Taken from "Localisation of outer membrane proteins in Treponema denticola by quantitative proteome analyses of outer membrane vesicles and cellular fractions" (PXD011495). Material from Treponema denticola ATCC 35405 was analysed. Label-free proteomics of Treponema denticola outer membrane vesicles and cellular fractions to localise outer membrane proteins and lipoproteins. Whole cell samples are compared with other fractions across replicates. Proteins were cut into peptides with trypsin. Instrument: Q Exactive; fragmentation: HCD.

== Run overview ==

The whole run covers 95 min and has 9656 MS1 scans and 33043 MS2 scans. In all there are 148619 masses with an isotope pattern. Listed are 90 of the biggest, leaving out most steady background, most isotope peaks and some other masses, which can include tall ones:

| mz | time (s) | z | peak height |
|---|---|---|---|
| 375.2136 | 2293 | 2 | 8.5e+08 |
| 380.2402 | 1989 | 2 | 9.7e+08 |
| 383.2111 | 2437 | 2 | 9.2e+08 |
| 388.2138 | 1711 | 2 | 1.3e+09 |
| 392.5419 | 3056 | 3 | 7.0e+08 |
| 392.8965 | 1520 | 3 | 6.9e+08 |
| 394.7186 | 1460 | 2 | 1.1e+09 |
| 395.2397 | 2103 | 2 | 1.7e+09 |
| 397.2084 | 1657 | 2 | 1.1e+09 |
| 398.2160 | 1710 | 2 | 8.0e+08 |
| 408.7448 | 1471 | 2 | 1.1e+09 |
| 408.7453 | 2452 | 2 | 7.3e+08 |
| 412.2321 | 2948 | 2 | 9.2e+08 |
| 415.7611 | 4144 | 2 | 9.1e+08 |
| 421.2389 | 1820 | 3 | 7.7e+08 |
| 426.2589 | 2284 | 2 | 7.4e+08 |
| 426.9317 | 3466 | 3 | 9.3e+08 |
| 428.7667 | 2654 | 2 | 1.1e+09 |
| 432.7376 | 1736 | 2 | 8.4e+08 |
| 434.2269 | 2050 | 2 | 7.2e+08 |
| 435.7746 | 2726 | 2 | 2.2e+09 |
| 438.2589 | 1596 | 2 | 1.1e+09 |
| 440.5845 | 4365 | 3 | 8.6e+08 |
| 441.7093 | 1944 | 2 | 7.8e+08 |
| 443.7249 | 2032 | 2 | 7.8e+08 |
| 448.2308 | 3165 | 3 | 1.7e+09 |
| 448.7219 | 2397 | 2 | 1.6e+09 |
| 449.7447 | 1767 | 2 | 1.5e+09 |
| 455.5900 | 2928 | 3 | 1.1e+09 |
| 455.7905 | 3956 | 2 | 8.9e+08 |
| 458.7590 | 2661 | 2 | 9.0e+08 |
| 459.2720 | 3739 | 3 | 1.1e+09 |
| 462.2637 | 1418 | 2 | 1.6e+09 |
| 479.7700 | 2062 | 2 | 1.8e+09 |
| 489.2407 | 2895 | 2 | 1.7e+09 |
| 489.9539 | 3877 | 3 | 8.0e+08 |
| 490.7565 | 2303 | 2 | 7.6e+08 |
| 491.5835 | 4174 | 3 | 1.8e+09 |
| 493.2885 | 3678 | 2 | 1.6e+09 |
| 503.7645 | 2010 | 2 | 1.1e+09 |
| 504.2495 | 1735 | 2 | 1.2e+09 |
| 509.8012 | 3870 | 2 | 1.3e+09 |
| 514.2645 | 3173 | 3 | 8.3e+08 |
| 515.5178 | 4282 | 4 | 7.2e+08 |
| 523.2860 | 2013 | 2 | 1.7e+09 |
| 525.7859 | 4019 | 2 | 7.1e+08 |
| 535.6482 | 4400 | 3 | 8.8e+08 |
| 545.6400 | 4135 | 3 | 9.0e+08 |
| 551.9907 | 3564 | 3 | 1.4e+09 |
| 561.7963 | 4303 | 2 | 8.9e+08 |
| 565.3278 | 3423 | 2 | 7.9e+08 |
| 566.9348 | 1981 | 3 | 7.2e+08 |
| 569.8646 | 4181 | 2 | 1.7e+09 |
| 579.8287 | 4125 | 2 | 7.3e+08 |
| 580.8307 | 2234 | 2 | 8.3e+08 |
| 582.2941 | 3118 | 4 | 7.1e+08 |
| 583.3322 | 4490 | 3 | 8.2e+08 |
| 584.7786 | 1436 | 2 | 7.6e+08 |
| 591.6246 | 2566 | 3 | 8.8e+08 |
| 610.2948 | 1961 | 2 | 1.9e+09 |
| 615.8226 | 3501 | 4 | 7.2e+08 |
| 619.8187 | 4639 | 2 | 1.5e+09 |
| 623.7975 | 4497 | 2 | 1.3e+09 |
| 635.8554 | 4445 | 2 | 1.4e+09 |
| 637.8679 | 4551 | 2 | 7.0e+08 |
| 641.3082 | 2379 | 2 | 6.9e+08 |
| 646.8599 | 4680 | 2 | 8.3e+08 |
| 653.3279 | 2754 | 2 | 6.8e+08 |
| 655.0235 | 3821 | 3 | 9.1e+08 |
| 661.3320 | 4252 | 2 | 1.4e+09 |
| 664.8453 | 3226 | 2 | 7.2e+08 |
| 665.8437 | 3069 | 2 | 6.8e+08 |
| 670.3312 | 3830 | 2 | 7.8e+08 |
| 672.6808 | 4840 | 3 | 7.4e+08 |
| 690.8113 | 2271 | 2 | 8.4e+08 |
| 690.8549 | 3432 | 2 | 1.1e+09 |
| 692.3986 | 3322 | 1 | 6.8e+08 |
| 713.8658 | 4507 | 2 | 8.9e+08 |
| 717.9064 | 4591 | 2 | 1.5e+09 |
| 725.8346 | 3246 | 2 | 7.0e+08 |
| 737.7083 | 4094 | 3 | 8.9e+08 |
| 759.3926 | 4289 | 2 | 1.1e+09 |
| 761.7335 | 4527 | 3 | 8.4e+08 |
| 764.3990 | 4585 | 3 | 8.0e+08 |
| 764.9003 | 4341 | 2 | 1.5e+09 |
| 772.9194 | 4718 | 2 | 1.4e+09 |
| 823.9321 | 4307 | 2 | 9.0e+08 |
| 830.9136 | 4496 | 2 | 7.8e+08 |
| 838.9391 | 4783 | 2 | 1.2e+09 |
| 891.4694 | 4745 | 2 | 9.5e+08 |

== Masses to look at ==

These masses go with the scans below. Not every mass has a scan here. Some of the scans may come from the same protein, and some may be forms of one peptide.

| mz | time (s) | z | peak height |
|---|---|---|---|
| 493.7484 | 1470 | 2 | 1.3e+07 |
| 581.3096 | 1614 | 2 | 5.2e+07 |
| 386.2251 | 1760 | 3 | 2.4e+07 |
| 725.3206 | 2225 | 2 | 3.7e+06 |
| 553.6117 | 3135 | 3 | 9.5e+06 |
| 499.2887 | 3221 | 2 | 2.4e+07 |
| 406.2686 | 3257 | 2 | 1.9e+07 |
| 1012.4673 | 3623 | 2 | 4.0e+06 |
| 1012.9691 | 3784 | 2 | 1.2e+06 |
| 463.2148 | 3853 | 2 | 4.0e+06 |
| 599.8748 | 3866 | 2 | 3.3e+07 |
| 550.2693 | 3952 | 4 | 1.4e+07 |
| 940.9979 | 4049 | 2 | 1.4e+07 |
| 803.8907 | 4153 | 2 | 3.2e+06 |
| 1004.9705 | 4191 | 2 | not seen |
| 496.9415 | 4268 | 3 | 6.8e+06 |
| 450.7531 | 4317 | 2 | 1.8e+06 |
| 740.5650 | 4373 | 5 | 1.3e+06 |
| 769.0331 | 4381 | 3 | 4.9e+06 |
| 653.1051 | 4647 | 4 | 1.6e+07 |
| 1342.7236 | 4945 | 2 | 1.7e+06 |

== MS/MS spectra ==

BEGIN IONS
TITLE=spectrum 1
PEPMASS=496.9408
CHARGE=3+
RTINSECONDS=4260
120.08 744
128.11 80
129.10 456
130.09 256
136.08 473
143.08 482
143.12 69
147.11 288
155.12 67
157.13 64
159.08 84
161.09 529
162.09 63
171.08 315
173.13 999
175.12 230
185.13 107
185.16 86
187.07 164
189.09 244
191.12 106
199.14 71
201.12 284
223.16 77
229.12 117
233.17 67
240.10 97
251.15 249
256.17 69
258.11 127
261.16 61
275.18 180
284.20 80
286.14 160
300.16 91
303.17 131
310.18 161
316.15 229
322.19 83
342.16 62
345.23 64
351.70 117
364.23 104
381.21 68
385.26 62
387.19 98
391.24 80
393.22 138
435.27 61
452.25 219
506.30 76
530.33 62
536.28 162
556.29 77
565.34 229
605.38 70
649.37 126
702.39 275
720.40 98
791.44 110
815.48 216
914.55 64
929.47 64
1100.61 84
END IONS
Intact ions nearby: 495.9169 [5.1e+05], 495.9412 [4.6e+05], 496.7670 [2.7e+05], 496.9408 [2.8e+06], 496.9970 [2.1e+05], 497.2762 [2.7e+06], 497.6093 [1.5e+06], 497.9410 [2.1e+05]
Possible sequences:
1. STSIDAVIHLAAYK: firm, 99%
From: UDP-glucose 4-epimerase (galE, Q73LV9)
Assigned peaks: 161.09 a2, 136.08 Y immonium, 129.10 y1-18, 171.08 b2-18, 147.11 y1, 702.39 y6, 130.09 y1-17, 189.09 b2, 565.34 y5, 316.15 int. SID, 452.25 y4, 815.48 y7, 310.18 y2, 286.14 int. DAV, 393.22 int. HLAA, 258.11 b3-18, 351.70 y6^2, 364.23 int. IHL, 387.19 int. SIDA, 300.16 int. IDA, 1100.61 y10, 322.19 int. HLA, 284.20 int. AVI, 256.17 int. LAA, 381.21 y3, 914.55 y8, 435.27 int. IHLA

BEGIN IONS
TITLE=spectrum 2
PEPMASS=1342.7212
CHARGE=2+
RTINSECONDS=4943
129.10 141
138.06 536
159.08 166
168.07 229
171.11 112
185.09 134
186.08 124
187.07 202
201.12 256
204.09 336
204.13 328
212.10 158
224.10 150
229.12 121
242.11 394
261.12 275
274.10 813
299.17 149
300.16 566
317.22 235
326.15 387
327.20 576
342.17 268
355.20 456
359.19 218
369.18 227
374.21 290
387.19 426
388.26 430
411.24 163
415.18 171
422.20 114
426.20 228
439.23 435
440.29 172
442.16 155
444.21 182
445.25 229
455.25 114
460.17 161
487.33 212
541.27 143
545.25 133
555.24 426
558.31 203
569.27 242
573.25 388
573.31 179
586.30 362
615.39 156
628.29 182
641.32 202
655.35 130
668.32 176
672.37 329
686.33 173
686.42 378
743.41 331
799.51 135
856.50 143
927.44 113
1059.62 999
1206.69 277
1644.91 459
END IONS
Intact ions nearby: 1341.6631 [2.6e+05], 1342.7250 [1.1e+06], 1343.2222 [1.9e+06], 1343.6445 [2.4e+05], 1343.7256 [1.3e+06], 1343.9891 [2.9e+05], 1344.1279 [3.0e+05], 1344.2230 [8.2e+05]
Possible sequences:
1. SADIGELPSGIPNNLFPYIAQVALGK: firm, 99%
From: UDP-glucose 4-epimerase (galE, Q73LV9)
Assigned peaks: 1059.62 y10, 274.10 b3, 300.16 int. ADI, 1644.91 y15, 355.20 int. LPSG, 439.23 int. IPNN, 388.26 y4, 555.24 b6-18, 387.19 b4, 242.11 int. PSG, 573.25 b6, 326.15 int. PNN, 686.42 y7, 586.30 int. PNNLF, 672.37 int. PYIAQV, 204.13 y2, 374.21 int. PYI, 1206.69 y11, 261.12 int. PY, 317.22 y3, 445.25 int. PYIA, 426.20 b5-18, 369.18 b4-18, 359.19 a4, 487.33 y5, 187.07 int. AD, 444.21 b5, 668.32 b7-18, 686.33 b7, 415.18 int. DIGE, 159.08 b2, 212.10 int. PN, 615.39 y6, 224.10 int. PSG-18, 299.17 int. AQV, 129.10 y1-18, 799.51 y8, 185.09 int. PS, 927.44 b10, 171.11 int. IG

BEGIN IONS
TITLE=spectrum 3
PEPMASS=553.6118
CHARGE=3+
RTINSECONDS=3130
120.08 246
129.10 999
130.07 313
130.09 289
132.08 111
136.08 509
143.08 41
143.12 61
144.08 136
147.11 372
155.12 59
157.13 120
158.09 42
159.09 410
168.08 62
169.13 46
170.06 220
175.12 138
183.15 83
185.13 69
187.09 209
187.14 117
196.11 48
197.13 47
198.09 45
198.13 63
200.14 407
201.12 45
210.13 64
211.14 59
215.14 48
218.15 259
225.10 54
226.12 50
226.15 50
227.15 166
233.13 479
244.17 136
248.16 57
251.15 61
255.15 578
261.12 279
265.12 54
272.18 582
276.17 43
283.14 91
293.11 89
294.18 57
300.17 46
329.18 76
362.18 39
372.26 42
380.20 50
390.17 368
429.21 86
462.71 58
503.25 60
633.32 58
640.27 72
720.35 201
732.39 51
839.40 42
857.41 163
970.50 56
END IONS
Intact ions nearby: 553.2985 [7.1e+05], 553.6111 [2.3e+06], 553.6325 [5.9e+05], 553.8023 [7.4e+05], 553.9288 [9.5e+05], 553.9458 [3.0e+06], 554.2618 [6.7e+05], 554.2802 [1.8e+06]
Possible sequences:
1. WLPYEIHSNTAEAK: firm, 99%
From: Uncharacterized protein (TDE_2565, Q73K00)
Assigned peaks: 129.10 y1-18, 272.18 a2, 136.08 Y immonium, 159.09 W immonium, 147.11 y1, 390.17 int. PYE, 130.09 y1-17, 218.15 y2, 720.35 y7, 857.41 y8, 429.21 y8^2, 329.18 y3-18, 503.25 int. LPYE, 633.32 y6, 970.50 y9, 380.20 int. EIH, 300.17 b2, 201.12 y2-17, 839.40 y8-18

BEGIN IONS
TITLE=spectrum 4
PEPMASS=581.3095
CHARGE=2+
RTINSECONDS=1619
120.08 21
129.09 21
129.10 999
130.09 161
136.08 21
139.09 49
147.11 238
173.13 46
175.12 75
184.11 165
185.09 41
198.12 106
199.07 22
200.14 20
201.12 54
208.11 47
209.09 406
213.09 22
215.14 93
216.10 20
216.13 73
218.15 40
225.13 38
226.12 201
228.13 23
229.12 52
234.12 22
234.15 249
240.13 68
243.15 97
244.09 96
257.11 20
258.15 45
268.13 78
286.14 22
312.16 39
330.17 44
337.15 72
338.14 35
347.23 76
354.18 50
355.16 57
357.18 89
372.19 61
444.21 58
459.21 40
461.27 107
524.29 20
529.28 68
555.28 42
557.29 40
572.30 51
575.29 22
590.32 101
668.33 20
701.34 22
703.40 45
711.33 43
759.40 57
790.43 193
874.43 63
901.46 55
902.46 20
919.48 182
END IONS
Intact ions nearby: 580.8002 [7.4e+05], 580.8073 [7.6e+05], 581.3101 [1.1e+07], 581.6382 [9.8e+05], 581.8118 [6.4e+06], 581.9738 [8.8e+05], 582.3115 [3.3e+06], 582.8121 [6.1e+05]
Possible sequences:
1. NKESIENLSK: firm, 99%
From: Methyl-accepting chemotaxis protein (TDE_2549, Q73JZ0)
Assigned peaks: 129.10 y1-18, 234.15 y2, 147.11 y1, 226.12 b2-17, 790.43 y7, 919.48 y8, 130.09 y1-17, 461.27 y4, 590.32 y5, 243.15 b2, 357.18 int. IEN, 347.23 y3, 216.13 y2-18, 372.19 b3, 444.21 int. SIEN, 355.16 b3-17, 901.46 y8-18, 572.30 b5, 354.18 b3-18, 703.40 y6, 330.17 int. ESI, 555.28 b5-17, 312.16 int. ESI-18, 225.13 b2-18, 701.34 b6, 524.29 y9^2, 902.46 y8-17

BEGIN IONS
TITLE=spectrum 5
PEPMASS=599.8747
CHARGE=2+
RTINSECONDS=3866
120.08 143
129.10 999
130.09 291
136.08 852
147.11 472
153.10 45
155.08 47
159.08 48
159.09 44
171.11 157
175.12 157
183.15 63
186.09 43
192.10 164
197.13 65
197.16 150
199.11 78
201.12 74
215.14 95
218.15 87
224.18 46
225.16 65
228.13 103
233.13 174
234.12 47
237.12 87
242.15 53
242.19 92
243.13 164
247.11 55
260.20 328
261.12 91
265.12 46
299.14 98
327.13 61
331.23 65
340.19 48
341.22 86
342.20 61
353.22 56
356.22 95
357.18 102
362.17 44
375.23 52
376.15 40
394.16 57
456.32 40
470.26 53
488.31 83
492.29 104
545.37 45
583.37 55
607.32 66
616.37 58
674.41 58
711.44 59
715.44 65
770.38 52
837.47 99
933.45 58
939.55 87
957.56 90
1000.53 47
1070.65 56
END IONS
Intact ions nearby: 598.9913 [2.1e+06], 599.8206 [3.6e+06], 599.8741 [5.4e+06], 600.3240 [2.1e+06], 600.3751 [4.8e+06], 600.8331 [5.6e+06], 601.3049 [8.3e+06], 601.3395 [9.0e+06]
Possible sequences:
1. KLELVQIDIK: firm, 99%
From: UDP-glucose 4-epimerase (galE, Q73LV9)
Assigned peaks: 129.10 y1-18, 147.11 y1, 260.20 y2, 130.09 y1-17, 357.18 int. QID, 356.22 b6^2, 242.19 b2, 957.56 y8, 939.55 b8, 341.22 int. LVQ, 488.31 y4, 715.44 y6, 225.16 b2-17, 342.20 int. ELV, 711.44 b6, 616.37 y5, 1070.65 y9, 353.22 b3-18, 470.26 int. ELVQ, 375.23 y3, 224.18 b2-18

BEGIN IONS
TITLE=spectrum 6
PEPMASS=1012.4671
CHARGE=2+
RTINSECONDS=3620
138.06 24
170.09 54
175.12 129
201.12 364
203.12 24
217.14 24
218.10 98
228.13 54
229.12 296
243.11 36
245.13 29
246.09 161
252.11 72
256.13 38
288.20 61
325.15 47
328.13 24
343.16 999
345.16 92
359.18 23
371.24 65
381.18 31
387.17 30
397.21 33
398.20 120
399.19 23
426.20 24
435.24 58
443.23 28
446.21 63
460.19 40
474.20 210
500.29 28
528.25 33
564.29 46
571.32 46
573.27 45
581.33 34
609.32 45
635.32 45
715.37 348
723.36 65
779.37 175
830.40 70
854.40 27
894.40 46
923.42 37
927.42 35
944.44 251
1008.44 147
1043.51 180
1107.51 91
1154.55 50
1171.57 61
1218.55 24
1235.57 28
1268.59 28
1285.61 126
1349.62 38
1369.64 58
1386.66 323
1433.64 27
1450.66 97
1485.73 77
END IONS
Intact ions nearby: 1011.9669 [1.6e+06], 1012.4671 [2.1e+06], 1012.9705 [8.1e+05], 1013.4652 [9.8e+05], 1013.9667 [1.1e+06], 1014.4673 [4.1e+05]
Possible sequences:
1. DINMVTNQVNDGSAEM[Oxidation]LR as its M+1 isotope: firm, 99%
From: Methyl-accepting chemotaxis protein (TDE_2549, Q73JZ0)
Assigned peaks: 343.16 b3, 201.12 a2, 715.37 y7-64, 1386.66 y13-64, 229.12 b2, 944.44 y9-64, 474.20 b4, 1043.51 y10-64, 779.37 y7, 246.09 int. NM, 1008.44 y9, 175.12 y1, 1285.61 y12-64, 218.10 int. NM-28, 1450.66 y13, 345.16 int. NMV, 1107.51 y10, 1485.73 y14-64, 830.40 y8-64, 371.24 y3-64, 446.21 a4, 288.20 y2, 1171.57 y11-64, 435.24 y3, 228.13 int. IN, 325.15 b3-18, 564.29 y4, 894.40 y8, 571.32 y5-64, 635.32 y5, 573.27 b5, 1349.62 y12, 243.11 int. NQ, 500.29 y4-64, 1235.57 y11, 443.23 int. VTNQ, 1433.64 y13-17, 1218.55 y11-17, 359.18 int. INM

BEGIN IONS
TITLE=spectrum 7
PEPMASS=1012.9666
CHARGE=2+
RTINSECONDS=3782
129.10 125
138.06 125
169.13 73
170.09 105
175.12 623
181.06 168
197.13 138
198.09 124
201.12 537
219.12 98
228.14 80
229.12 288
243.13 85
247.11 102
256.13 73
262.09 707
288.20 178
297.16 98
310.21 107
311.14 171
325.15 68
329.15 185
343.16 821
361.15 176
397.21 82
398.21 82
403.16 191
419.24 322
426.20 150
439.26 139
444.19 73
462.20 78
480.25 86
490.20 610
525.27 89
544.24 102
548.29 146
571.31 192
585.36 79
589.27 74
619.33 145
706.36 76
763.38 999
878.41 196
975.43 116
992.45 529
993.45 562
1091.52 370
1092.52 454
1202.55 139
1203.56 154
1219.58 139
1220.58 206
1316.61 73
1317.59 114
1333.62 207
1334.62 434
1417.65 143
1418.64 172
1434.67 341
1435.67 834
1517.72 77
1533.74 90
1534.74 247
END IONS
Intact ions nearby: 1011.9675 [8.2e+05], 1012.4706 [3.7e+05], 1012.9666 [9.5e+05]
Possible sequences:
1. DINM[Oxidation]VTNQVNDGSAEMLR as its M+2 isotope: firm, 99%
From: Methyl-accepting chemotaxis protein (TDE_2549, Q73JZ0)
Assigned peaks: 763.38 y7, 1435.67 y13 iso1, 343.16 b3, 262.09 int. NM[Oxidation], 175.12 y1, 490.20 b4, 993.45 y9 iso1, 201.12 a2, 992.45 y9, 1092.52 y10 iso1, 1334.62 y12 iso1, 1091.52 y10, 1434.67 y13, 419.24 y3, 229.12 b2, 1534.74 y14 iso1, 1333.62 y12, 1220.58 y11 iso1, 878.41 y8, 329.15 int. VND, 288.20 y2, 361.15 int. NM[Oxidation]V, 1418.64 y13-17 iso1, 1203.56 y11-17 iso1, 426.20 b4-64, 548.29 y4, 619.33 y5, 1417.65 y13-17, 1202.55 y11-17, 1219.58 y11, 975.43 y9-17, 247.11 int. M[Oxidation]V, 219.12 int. M[Oxidation]V-28, 1533.74 y14, 525.27 b5-64, 228.14 int. IN, 706.36 y6, 589.27 b5, 325.15 b3-18

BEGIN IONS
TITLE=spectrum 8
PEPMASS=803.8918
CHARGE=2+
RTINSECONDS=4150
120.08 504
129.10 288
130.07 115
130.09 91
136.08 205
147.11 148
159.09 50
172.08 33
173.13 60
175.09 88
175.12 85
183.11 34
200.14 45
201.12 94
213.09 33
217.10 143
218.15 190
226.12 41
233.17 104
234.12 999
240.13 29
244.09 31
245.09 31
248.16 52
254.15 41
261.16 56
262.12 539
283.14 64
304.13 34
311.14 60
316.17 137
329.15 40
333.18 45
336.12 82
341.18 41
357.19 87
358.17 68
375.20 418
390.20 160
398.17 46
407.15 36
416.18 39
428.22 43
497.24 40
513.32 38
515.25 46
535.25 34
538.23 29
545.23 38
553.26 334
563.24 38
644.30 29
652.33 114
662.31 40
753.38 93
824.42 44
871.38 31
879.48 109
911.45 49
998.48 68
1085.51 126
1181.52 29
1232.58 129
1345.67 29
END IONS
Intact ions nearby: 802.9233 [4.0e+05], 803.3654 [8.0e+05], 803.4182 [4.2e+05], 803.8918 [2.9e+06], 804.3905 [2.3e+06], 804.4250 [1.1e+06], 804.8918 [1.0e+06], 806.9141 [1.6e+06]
Possible sequences:
1. NFIFSSSATVYGDAK: firm, 99%
From: UDP-glucose 4-epimerase (galE, Q73LV9)
Assigned peaks: 234.12 a2, 262.12 b2, 120.08 F immonium, 375.20 b3, 553.26 y5, 129.10 y1-18, 136.08 Y immonium, 218.15 y2, 390.20 y4, 147.11 y1, 1232.58 y12, 1085.51 y11, 652.33 y6, 233.17 int. FI-28, 201.12 y2-17, 753.38 y7, 130.09 y1-17, 357.19 b3-18, 336.12 int. YGD, 358.17 b3-17, 998.48 y10, 261.16 int. FI, 911.45 y9, 200.14 y2-18, 333.18 y3, 824.42 y8, 407.15 int. YGDA, 535.25 y5-18, 244.09 int. GDA, 245.09 b2-17, 1345.67 y13

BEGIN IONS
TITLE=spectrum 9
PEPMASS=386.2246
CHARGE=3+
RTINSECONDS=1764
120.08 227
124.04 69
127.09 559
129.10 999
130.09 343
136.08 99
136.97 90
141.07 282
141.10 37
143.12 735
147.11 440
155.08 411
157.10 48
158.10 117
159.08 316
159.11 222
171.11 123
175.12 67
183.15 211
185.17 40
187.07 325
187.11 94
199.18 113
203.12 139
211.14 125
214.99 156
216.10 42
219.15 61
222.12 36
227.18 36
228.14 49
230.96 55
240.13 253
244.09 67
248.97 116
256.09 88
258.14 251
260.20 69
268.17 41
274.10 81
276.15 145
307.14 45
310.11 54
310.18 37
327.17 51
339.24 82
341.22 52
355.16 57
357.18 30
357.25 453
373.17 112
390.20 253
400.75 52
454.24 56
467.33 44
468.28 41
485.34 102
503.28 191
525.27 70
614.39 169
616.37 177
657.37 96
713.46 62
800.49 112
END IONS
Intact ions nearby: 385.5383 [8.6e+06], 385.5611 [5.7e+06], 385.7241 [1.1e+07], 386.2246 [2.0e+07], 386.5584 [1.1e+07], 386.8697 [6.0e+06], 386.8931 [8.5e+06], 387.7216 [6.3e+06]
Possible sequences:
1. AVGESVEKPLK: firm, 99%
From: UDP-glucose 4-epimerase (galE, Q73LV9)
Assigned peaks: 129.10 y1-18, 143.12 a2, 357.25 y3, 147.11 y1, 130.09 y1-17, 614.39 y5, 171.11 b2, 373.17 int. VGES, 800.49 y7, 485.34 y4, 256.09 int. GES-18, 339.24 y3-18, 274.10 int. GES, 525.27 b6-18, 260.20 y2, 713.46 y6, 400.75 y7^2, 228.14 b3, 467.33 y4-18, 468.28 int. EKPL, 357.18 b4

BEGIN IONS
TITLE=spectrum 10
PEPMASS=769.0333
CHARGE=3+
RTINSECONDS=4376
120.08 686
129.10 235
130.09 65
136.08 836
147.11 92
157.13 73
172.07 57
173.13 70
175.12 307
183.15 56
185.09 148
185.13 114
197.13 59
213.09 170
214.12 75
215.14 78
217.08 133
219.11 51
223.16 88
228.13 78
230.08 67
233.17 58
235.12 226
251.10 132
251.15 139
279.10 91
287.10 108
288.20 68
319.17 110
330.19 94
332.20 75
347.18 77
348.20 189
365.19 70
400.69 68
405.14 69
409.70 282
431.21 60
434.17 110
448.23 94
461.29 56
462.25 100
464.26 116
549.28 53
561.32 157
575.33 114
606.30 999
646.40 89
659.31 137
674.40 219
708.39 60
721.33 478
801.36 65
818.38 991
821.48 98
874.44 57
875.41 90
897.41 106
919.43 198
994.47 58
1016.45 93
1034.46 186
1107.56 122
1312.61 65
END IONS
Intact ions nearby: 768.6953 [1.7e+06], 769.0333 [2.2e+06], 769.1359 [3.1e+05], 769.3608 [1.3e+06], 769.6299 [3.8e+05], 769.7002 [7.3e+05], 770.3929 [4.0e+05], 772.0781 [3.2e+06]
Possible sequences:
1. LPHLNVFGNDYDTPDGTC[Carbamidomethyl]IR as its M+1 isotope: firm, 99%
From: UDP-glucose 4-epimerase (galE, Q73LV9)
Assigned peaks: 606.30 y5, 818.38 y7, 136.08 Y immonium, 120.08 F immonium, 721.33 y6, 175.12 y1, 409.70 y7^2, 235.12 int. PH, 674.40 b6, 919.43 y8, 348.20 b3, 1034.46 y9, 213.09 int. PD, 561.32 int. PHLNV, 185.09 int. PD-28, 251.15 int. HL, 217.08 int. DT, 251.10 int. DY-28, 1107.56 b10, 464.26 int. HLNV, 575.33 b5, 434.17 int. FGND, 287.10 int. GND, 462.25 int. PHLN, 821.48 b7, 330.19 b3-18, 448.23 y3, 1016.45 y9-18, 279.10 int. DY, 646.40 a6, 223.16 int. HL-28, 228.13 int. LN, 214.12 int. NV, 288.20 y2, 400.69 y7-18^2, 230.08 int. ND, 801.36 y7-17, 431.21 y3-17, 172.07 int. GN, 183.15 a2, 461.29 b4, 549.28 y4

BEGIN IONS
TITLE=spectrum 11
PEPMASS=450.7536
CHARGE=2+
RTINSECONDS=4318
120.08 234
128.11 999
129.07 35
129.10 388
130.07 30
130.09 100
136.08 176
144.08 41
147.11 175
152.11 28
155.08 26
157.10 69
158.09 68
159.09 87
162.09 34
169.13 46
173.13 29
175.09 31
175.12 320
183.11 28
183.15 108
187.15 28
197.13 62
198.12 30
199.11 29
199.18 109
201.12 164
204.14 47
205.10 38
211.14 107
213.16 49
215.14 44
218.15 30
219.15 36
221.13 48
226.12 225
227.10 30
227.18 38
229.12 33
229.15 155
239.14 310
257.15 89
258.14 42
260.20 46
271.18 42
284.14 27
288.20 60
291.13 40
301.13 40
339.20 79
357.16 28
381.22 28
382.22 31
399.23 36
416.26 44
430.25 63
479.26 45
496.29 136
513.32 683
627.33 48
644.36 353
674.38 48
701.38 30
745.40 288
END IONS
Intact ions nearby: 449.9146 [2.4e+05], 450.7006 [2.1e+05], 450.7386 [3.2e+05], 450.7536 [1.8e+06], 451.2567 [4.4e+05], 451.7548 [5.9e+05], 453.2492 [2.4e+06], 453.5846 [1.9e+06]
Possible sequences: no peptide assigned

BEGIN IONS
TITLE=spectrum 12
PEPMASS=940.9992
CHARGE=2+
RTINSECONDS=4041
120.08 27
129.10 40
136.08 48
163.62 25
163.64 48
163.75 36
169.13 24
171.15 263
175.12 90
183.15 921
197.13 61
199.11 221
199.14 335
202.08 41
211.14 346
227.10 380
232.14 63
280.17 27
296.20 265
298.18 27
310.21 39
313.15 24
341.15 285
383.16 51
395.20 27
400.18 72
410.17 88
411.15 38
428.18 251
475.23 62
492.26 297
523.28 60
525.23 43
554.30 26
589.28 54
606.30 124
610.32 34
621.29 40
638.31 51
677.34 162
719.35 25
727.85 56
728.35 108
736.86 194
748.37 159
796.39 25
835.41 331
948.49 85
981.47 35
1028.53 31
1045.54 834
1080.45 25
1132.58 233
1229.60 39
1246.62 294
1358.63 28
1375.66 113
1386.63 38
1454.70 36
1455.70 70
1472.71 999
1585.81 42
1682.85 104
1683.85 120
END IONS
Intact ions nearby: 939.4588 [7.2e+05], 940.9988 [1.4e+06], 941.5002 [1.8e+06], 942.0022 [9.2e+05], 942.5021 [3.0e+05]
Possible sequences:
1. VVPIPENSPISAANPYGR: firm, 99%
From: UDP-glucose 4-epimerase (galE, Q73LV9)
Assigned peaks: 1472.71 y14, 183.15 int. PI-28, 1045.54 y10, 227.10 int. PE, 211.14 int. PI, 199.14 b2, 835.41 y8, 492.26 y4, 1246.62 y12, 341.15 int. PEN, 296.20 b3, 171.15 a2, 428.18 int. PENS, 1132.58 y11, 199.11 int. PE-28, 736.86 y14^2, 677.34 y6, 748.37 y7, 606.30 y5, 1683.85 y16 iso1, 1375.66 y13, 728.35 y14-17^2, 1682.85 y16, 175.12 y1, 948.49 y9, 1455.70 y14-17, 232.14 y2, 475.23 y4-17, 197.13 int. VP, 523.28 y10^2, 727.85 y14-18^2, 589.28 y5-17, 638.31 int. PIPENS, 136.08 Y immonium, 525.23 int. PENSP, 1585.81 y15, 202.08 int. NS, 1229.60 y12-17, 310.21 int. VPI, 1454.70 y14-18, 1028.53 y10-17, 1358.63 y13-17, 395.20 y3, 298.18 int. SPI, 280.17 int. SPI-18, 554.30 int. PISAAN, 169.13 int. VP-28

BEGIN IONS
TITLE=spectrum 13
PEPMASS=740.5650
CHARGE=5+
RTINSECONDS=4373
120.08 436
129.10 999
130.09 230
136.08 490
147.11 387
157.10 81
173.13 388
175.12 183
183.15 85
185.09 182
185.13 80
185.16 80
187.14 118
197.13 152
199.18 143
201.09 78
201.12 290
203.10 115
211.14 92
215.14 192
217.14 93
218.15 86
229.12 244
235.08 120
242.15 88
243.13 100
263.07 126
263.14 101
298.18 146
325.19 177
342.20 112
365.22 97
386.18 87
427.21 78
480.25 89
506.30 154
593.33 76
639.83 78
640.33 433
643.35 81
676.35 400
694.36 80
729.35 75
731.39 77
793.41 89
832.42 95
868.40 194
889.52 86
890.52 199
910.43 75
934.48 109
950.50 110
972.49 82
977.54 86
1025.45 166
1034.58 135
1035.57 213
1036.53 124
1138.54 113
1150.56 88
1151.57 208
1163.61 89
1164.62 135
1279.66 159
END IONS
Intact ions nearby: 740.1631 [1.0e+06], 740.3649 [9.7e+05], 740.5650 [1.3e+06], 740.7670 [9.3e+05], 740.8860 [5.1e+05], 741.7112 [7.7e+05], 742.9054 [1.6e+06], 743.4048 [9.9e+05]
Possible sequences: unknown

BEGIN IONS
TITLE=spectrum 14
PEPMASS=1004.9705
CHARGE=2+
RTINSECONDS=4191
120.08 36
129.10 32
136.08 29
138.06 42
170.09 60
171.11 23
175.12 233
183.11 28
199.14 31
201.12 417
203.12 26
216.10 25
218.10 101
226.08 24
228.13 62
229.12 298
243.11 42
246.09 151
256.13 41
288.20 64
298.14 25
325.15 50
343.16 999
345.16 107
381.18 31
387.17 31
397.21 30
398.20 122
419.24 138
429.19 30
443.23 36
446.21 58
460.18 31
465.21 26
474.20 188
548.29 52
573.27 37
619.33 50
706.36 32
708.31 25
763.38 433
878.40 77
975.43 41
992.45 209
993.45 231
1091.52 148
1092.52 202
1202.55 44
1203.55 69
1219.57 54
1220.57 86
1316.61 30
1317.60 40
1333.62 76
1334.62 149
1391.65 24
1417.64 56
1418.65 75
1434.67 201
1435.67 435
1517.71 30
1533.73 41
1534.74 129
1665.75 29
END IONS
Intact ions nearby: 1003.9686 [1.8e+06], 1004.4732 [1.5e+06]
Possible sequences:
1. DINMVTNQVNDGSAEMLR as its M+2 isotope: firm, 98%
From: Methyl-accepting chemotaxis protein (TDE_2549, Q73JZ0)
Assigned peaks: 343.16 b3, 1435.67 y13 iso1, 763.38 y7, 201.12 a2, 229.12 b2, 175.12 y1, 993.45 y9 iso1, 992.45 y9, 1092.52 y10 iso1, 1434.67 y13, 474.20 b4, 246.09 int. NM, 1334.62 y12 iso1, 1091.52 y10, 419.24 y3, 1534.74 y14 iso1, 345.16 int. NMV, 218.10 int. NM-28, 1220.57 y11 iso1, 878.40 y8, 1333.62 y12, 1418.65 y13-17 iso1, 1203.55 y11-17 iso1, 288.20 y2, 228.13 int. IN, 446.21 a4, 1417.64 y13-17, 1219.57 y11, 548.29 y4, 325.15 b3-18, 619.33 y5, 1202.55 y11-17, 243.11 int. NQ, 975.43 y9-17, 1533.73 y14, 573.27 b5, 443.23 int. VTNQ, 706.36 y6, 216.10 int. TN

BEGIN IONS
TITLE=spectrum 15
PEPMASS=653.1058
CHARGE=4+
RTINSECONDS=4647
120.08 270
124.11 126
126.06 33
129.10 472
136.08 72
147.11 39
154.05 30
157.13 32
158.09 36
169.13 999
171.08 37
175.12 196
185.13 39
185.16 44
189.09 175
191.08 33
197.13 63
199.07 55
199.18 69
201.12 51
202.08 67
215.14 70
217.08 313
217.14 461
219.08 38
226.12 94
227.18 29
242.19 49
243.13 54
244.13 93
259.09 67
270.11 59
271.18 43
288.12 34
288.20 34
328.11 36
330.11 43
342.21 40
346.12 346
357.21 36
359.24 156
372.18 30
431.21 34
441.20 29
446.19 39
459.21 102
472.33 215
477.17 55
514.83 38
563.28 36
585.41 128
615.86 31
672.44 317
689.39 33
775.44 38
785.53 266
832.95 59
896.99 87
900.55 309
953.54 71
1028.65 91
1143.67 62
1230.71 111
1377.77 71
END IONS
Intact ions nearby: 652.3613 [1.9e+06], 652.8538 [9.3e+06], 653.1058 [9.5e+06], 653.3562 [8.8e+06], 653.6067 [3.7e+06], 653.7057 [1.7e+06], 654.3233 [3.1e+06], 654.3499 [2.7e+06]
Possible sequences:
1. LMSEEILKDTAFSDKDLSIIALR as its M+1 isotope: firm, 99%
From: UDP-glucose 4-epimerase (galE, Q73LV9)
Assigned peaks: 217.14 a2, 346.12 int. SEE, 672.44 y6, 217.08 int. SE, 900.55 y8, 120.08 F immonium, 785.53 y7, 472.33 y4, 175.12 y1, 189.09 int. SE-28, 359.24 y3, 585.41 y5, 1230.71 y11, 459.21 int. SEEI, 244.13 int. KD, 1028.65 y9, 896.99 y16^2, 1377.77 y12, 953.54 y17^2, 215.14 int. EI-28, 199.18 int. IL-28, 259.09 int. EE, 1143.67 y10, 270.11 int. DTA-18, 832.95 y15^2, 199.07 int. SE-18, 477.17 int. MSEE, 243.13 int. EI, 201.12 int. LS, 242.19 int. LK, 271.18 y2-17, 342.21 y3-17, 446.19 int. SDKD, 185.13 int. IA, 775.44 y14^2, 219.08 int. MS, 514.83 y9^2, 357.21 int. LKD, 158.09 y1-17, 328.11 int. SEE-18, 288.12 int. DTA, 288.20 y2, 689.39 y12^2, 191.08 int. MS-28, 157.13 int. IA-28, 615.86 y11^2, 372.18 int. EEI, 227.18 int. IL

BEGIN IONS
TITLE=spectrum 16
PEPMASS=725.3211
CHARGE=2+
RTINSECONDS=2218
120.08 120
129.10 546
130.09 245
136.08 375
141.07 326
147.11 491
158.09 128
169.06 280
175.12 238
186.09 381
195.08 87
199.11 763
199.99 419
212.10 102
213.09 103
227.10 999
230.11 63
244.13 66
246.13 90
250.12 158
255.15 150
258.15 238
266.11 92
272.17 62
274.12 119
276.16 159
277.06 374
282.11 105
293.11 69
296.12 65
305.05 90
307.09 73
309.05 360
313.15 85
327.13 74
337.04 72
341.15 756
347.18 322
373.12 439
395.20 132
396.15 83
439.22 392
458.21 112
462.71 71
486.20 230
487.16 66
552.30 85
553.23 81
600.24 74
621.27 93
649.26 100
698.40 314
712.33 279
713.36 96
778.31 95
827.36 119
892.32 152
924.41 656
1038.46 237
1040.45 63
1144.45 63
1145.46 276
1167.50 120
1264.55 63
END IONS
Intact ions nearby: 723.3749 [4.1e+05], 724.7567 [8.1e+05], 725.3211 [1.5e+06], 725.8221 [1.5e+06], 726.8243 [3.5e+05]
Possible sequences:
1. ANPENPDC[Carbamidomethyl]IYEK: firm, 99%
From: Uncharacterized protein (TDE_2565, Q73K00)
Assigned peaks: 341.15 int. NPE, 924.41 y7, 129.10 y1-18, 147.11 y1, 373.12 int. PDC[Carbamidomethyl], 439.22 y3, 186.09 b2, 136.08 Y immonium, 169.06 b2-17, 712.33 y5, 130.09 y1-17, 258.15 y2-18, 1038.46 y8, 486.20 int. PDC[Carbamidomethyl]I, 276.16 y2, 255.15 a3, 158.09 a2, 1167.50 y9, 827.36 y6, 778.31 int. PDC[Carbamidomethyl]IYE, 266.11 b3-17, 552.30 y4, 327.13 int. NPD, 462.71 y7^2, 487.16 int. NPDC[Carbamidomethyl], 1264.55 y10

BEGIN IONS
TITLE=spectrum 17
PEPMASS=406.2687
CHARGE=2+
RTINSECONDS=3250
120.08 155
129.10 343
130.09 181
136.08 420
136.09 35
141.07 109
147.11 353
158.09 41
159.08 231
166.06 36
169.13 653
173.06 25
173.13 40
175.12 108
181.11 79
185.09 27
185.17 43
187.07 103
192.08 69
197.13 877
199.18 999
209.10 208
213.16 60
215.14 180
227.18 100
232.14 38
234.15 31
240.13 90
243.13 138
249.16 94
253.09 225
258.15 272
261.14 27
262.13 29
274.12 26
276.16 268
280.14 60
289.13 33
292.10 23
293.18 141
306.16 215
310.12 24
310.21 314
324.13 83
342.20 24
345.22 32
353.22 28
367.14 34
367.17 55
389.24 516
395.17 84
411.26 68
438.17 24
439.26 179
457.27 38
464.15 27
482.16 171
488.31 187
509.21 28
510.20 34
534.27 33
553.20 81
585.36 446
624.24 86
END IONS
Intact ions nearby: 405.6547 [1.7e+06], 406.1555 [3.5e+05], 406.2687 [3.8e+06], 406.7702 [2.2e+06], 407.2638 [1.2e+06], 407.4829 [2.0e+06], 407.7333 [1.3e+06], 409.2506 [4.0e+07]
Possible sequences:
1. IIPVLEK: firm, 98%
From: UDP-glucose 4-epimerase (galE, Q73LV9)
Assigned peaks: 199.18 a2, 389.24 y3, 585.36 y5, 147.11 y1, 129.10 y1-18, 310.21 int. IPV, 258.15 y2-18, 276.16 y2, 488.31 y4, 130.09 y1-17, 439.26 int. PVLE, 293.18 y5^2, 227.18 b2, 342.20 int. VLE

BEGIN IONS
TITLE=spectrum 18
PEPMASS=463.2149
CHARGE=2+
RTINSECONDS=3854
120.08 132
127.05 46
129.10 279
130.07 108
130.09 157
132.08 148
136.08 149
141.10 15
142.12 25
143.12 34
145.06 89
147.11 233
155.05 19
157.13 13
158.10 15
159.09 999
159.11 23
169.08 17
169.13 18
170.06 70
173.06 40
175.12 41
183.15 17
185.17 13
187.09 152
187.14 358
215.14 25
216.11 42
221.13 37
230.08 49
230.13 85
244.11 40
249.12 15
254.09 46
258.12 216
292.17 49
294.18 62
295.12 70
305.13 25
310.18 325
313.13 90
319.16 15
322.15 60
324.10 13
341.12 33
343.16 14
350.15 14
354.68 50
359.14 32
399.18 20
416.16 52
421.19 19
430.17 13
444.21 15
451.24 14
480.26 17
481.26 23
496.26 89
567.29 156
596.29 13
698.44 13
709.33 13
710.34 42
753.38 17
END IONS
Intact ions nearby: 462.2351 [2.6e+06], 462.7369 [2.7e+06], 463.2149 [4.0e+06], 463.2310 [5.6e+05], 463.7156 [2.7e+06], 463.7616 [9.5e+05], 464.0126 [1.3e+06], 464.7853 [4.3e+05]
Possible sequences:
1. DGWAWYK: firm, 98%
From: UDP-glucose 4-epimerase (galE, Q73LV9)
Assigned peaks: 159.09 W immonium, 310.18 y2, 129.10 y1-18, 147.11 y1, 258.12 int. WA, 130.09 y1-17, 567.29 y4, 136.08 Y immonium, 496.26 y3, 145.06 a2, 230.13 int. WA-28, 322.15 int. WY-28, 292.17 y2-18, 216.11 int. GW-28, 244.11 int. GW, 173.06 b2, 341.12 b3-18, 359.14 b3, 155.05 b2-18, 421.19 int. AWY, 753.38 y5, 444.21 int. WAW, 350.15 int. WY, 430.17 b4

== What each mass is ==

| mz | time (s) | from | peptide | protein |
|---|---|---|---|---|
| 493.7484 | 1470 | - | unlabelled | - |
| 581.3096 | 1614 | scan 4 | NKESIENLSK | Methyl-accepting chemotaxis protein (Q73JZ0) |
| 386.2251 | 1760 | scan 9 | AVGESVEKPLK | galE |
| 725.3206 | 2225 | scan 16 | ANPENPDC[Carbamidomethyl]IYEK | Uncharacterized protein (Q73K00) |
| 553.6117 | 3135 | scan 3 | WLPYEIHSNTAEAK | Uncharacterized protein (Q73K00) |
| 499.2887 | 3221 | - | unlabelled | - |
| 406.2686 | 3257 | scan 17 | IIPVLEK | galE |
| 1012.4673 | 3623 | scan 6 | DINMVTNQVNDGSAEM[Oxidation]LR as its M+1 isotope | Methyl-accepting chemotaxis protein (Q73JZ0) |
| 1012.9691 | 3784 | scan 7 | DINM[Oxidation]VTNQVNDGSAEMLR as its M+2 isotope | Methyl-accepting chemotaxis protein (Q73JZ0) |
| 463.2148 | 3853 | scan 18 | DGWAWYK | galE |
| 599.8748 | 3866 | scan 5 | KLELVQIDIK | galE |
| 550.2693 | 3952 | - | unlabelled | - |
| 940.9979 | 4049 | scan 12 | VVPIPENSPISAANPYGR | galE |
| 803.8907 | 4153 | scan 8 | NFIFSSSATVYGDAK | galE |
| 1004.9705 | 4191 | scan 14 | DINMVTNQVNDGSAEMLR as its M+2 isotope | Methyl-accepting chemotaxis protein (Q73JZ0) |
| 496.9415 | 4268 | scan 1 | STSIDAVIHLAAYK | galE |
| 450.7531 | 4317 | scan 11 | unlabelled | - |
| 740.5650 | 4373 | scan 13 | unlabelled | - |
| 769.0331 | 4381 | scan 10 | LPHLNVFGNDYDTPDGTC[Carbamidomethyl]IR as its M+1 isotope | galE |
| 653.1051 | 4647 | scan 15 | LMSEEILKDTAFSDKDLSIIALR as its M+1 isotope | galE |
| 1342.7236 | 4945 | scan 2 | SADIGELPSGIPNNLFPYIAQVALGK | galE |

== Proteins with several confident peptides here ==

- Scans 1, 2, 5, 8, 9, 10, 12, 15, 17 and 18: 10 peptides of UDP-glucose 4-epimerase (galE, Q73LV9). These scans cover residues 42-48, 53-62, 73-97, 120-152, 155-177, 187-232 and 326-332 of its 339 residues.
- Scans 3 and 16: 2 peptides of Uncharacterized protein (TDE_2565, Q73K00). These scans cover residues 34-45 and 201-214 of its 293 residues.
- Scans 4, 6, 7 and 14: 2 peptides of Methyl-accepting chemotaxis protein (TDE_2549, Q73JZ0). These scans cover residues 619-636 and 683-692 of its 699 residues.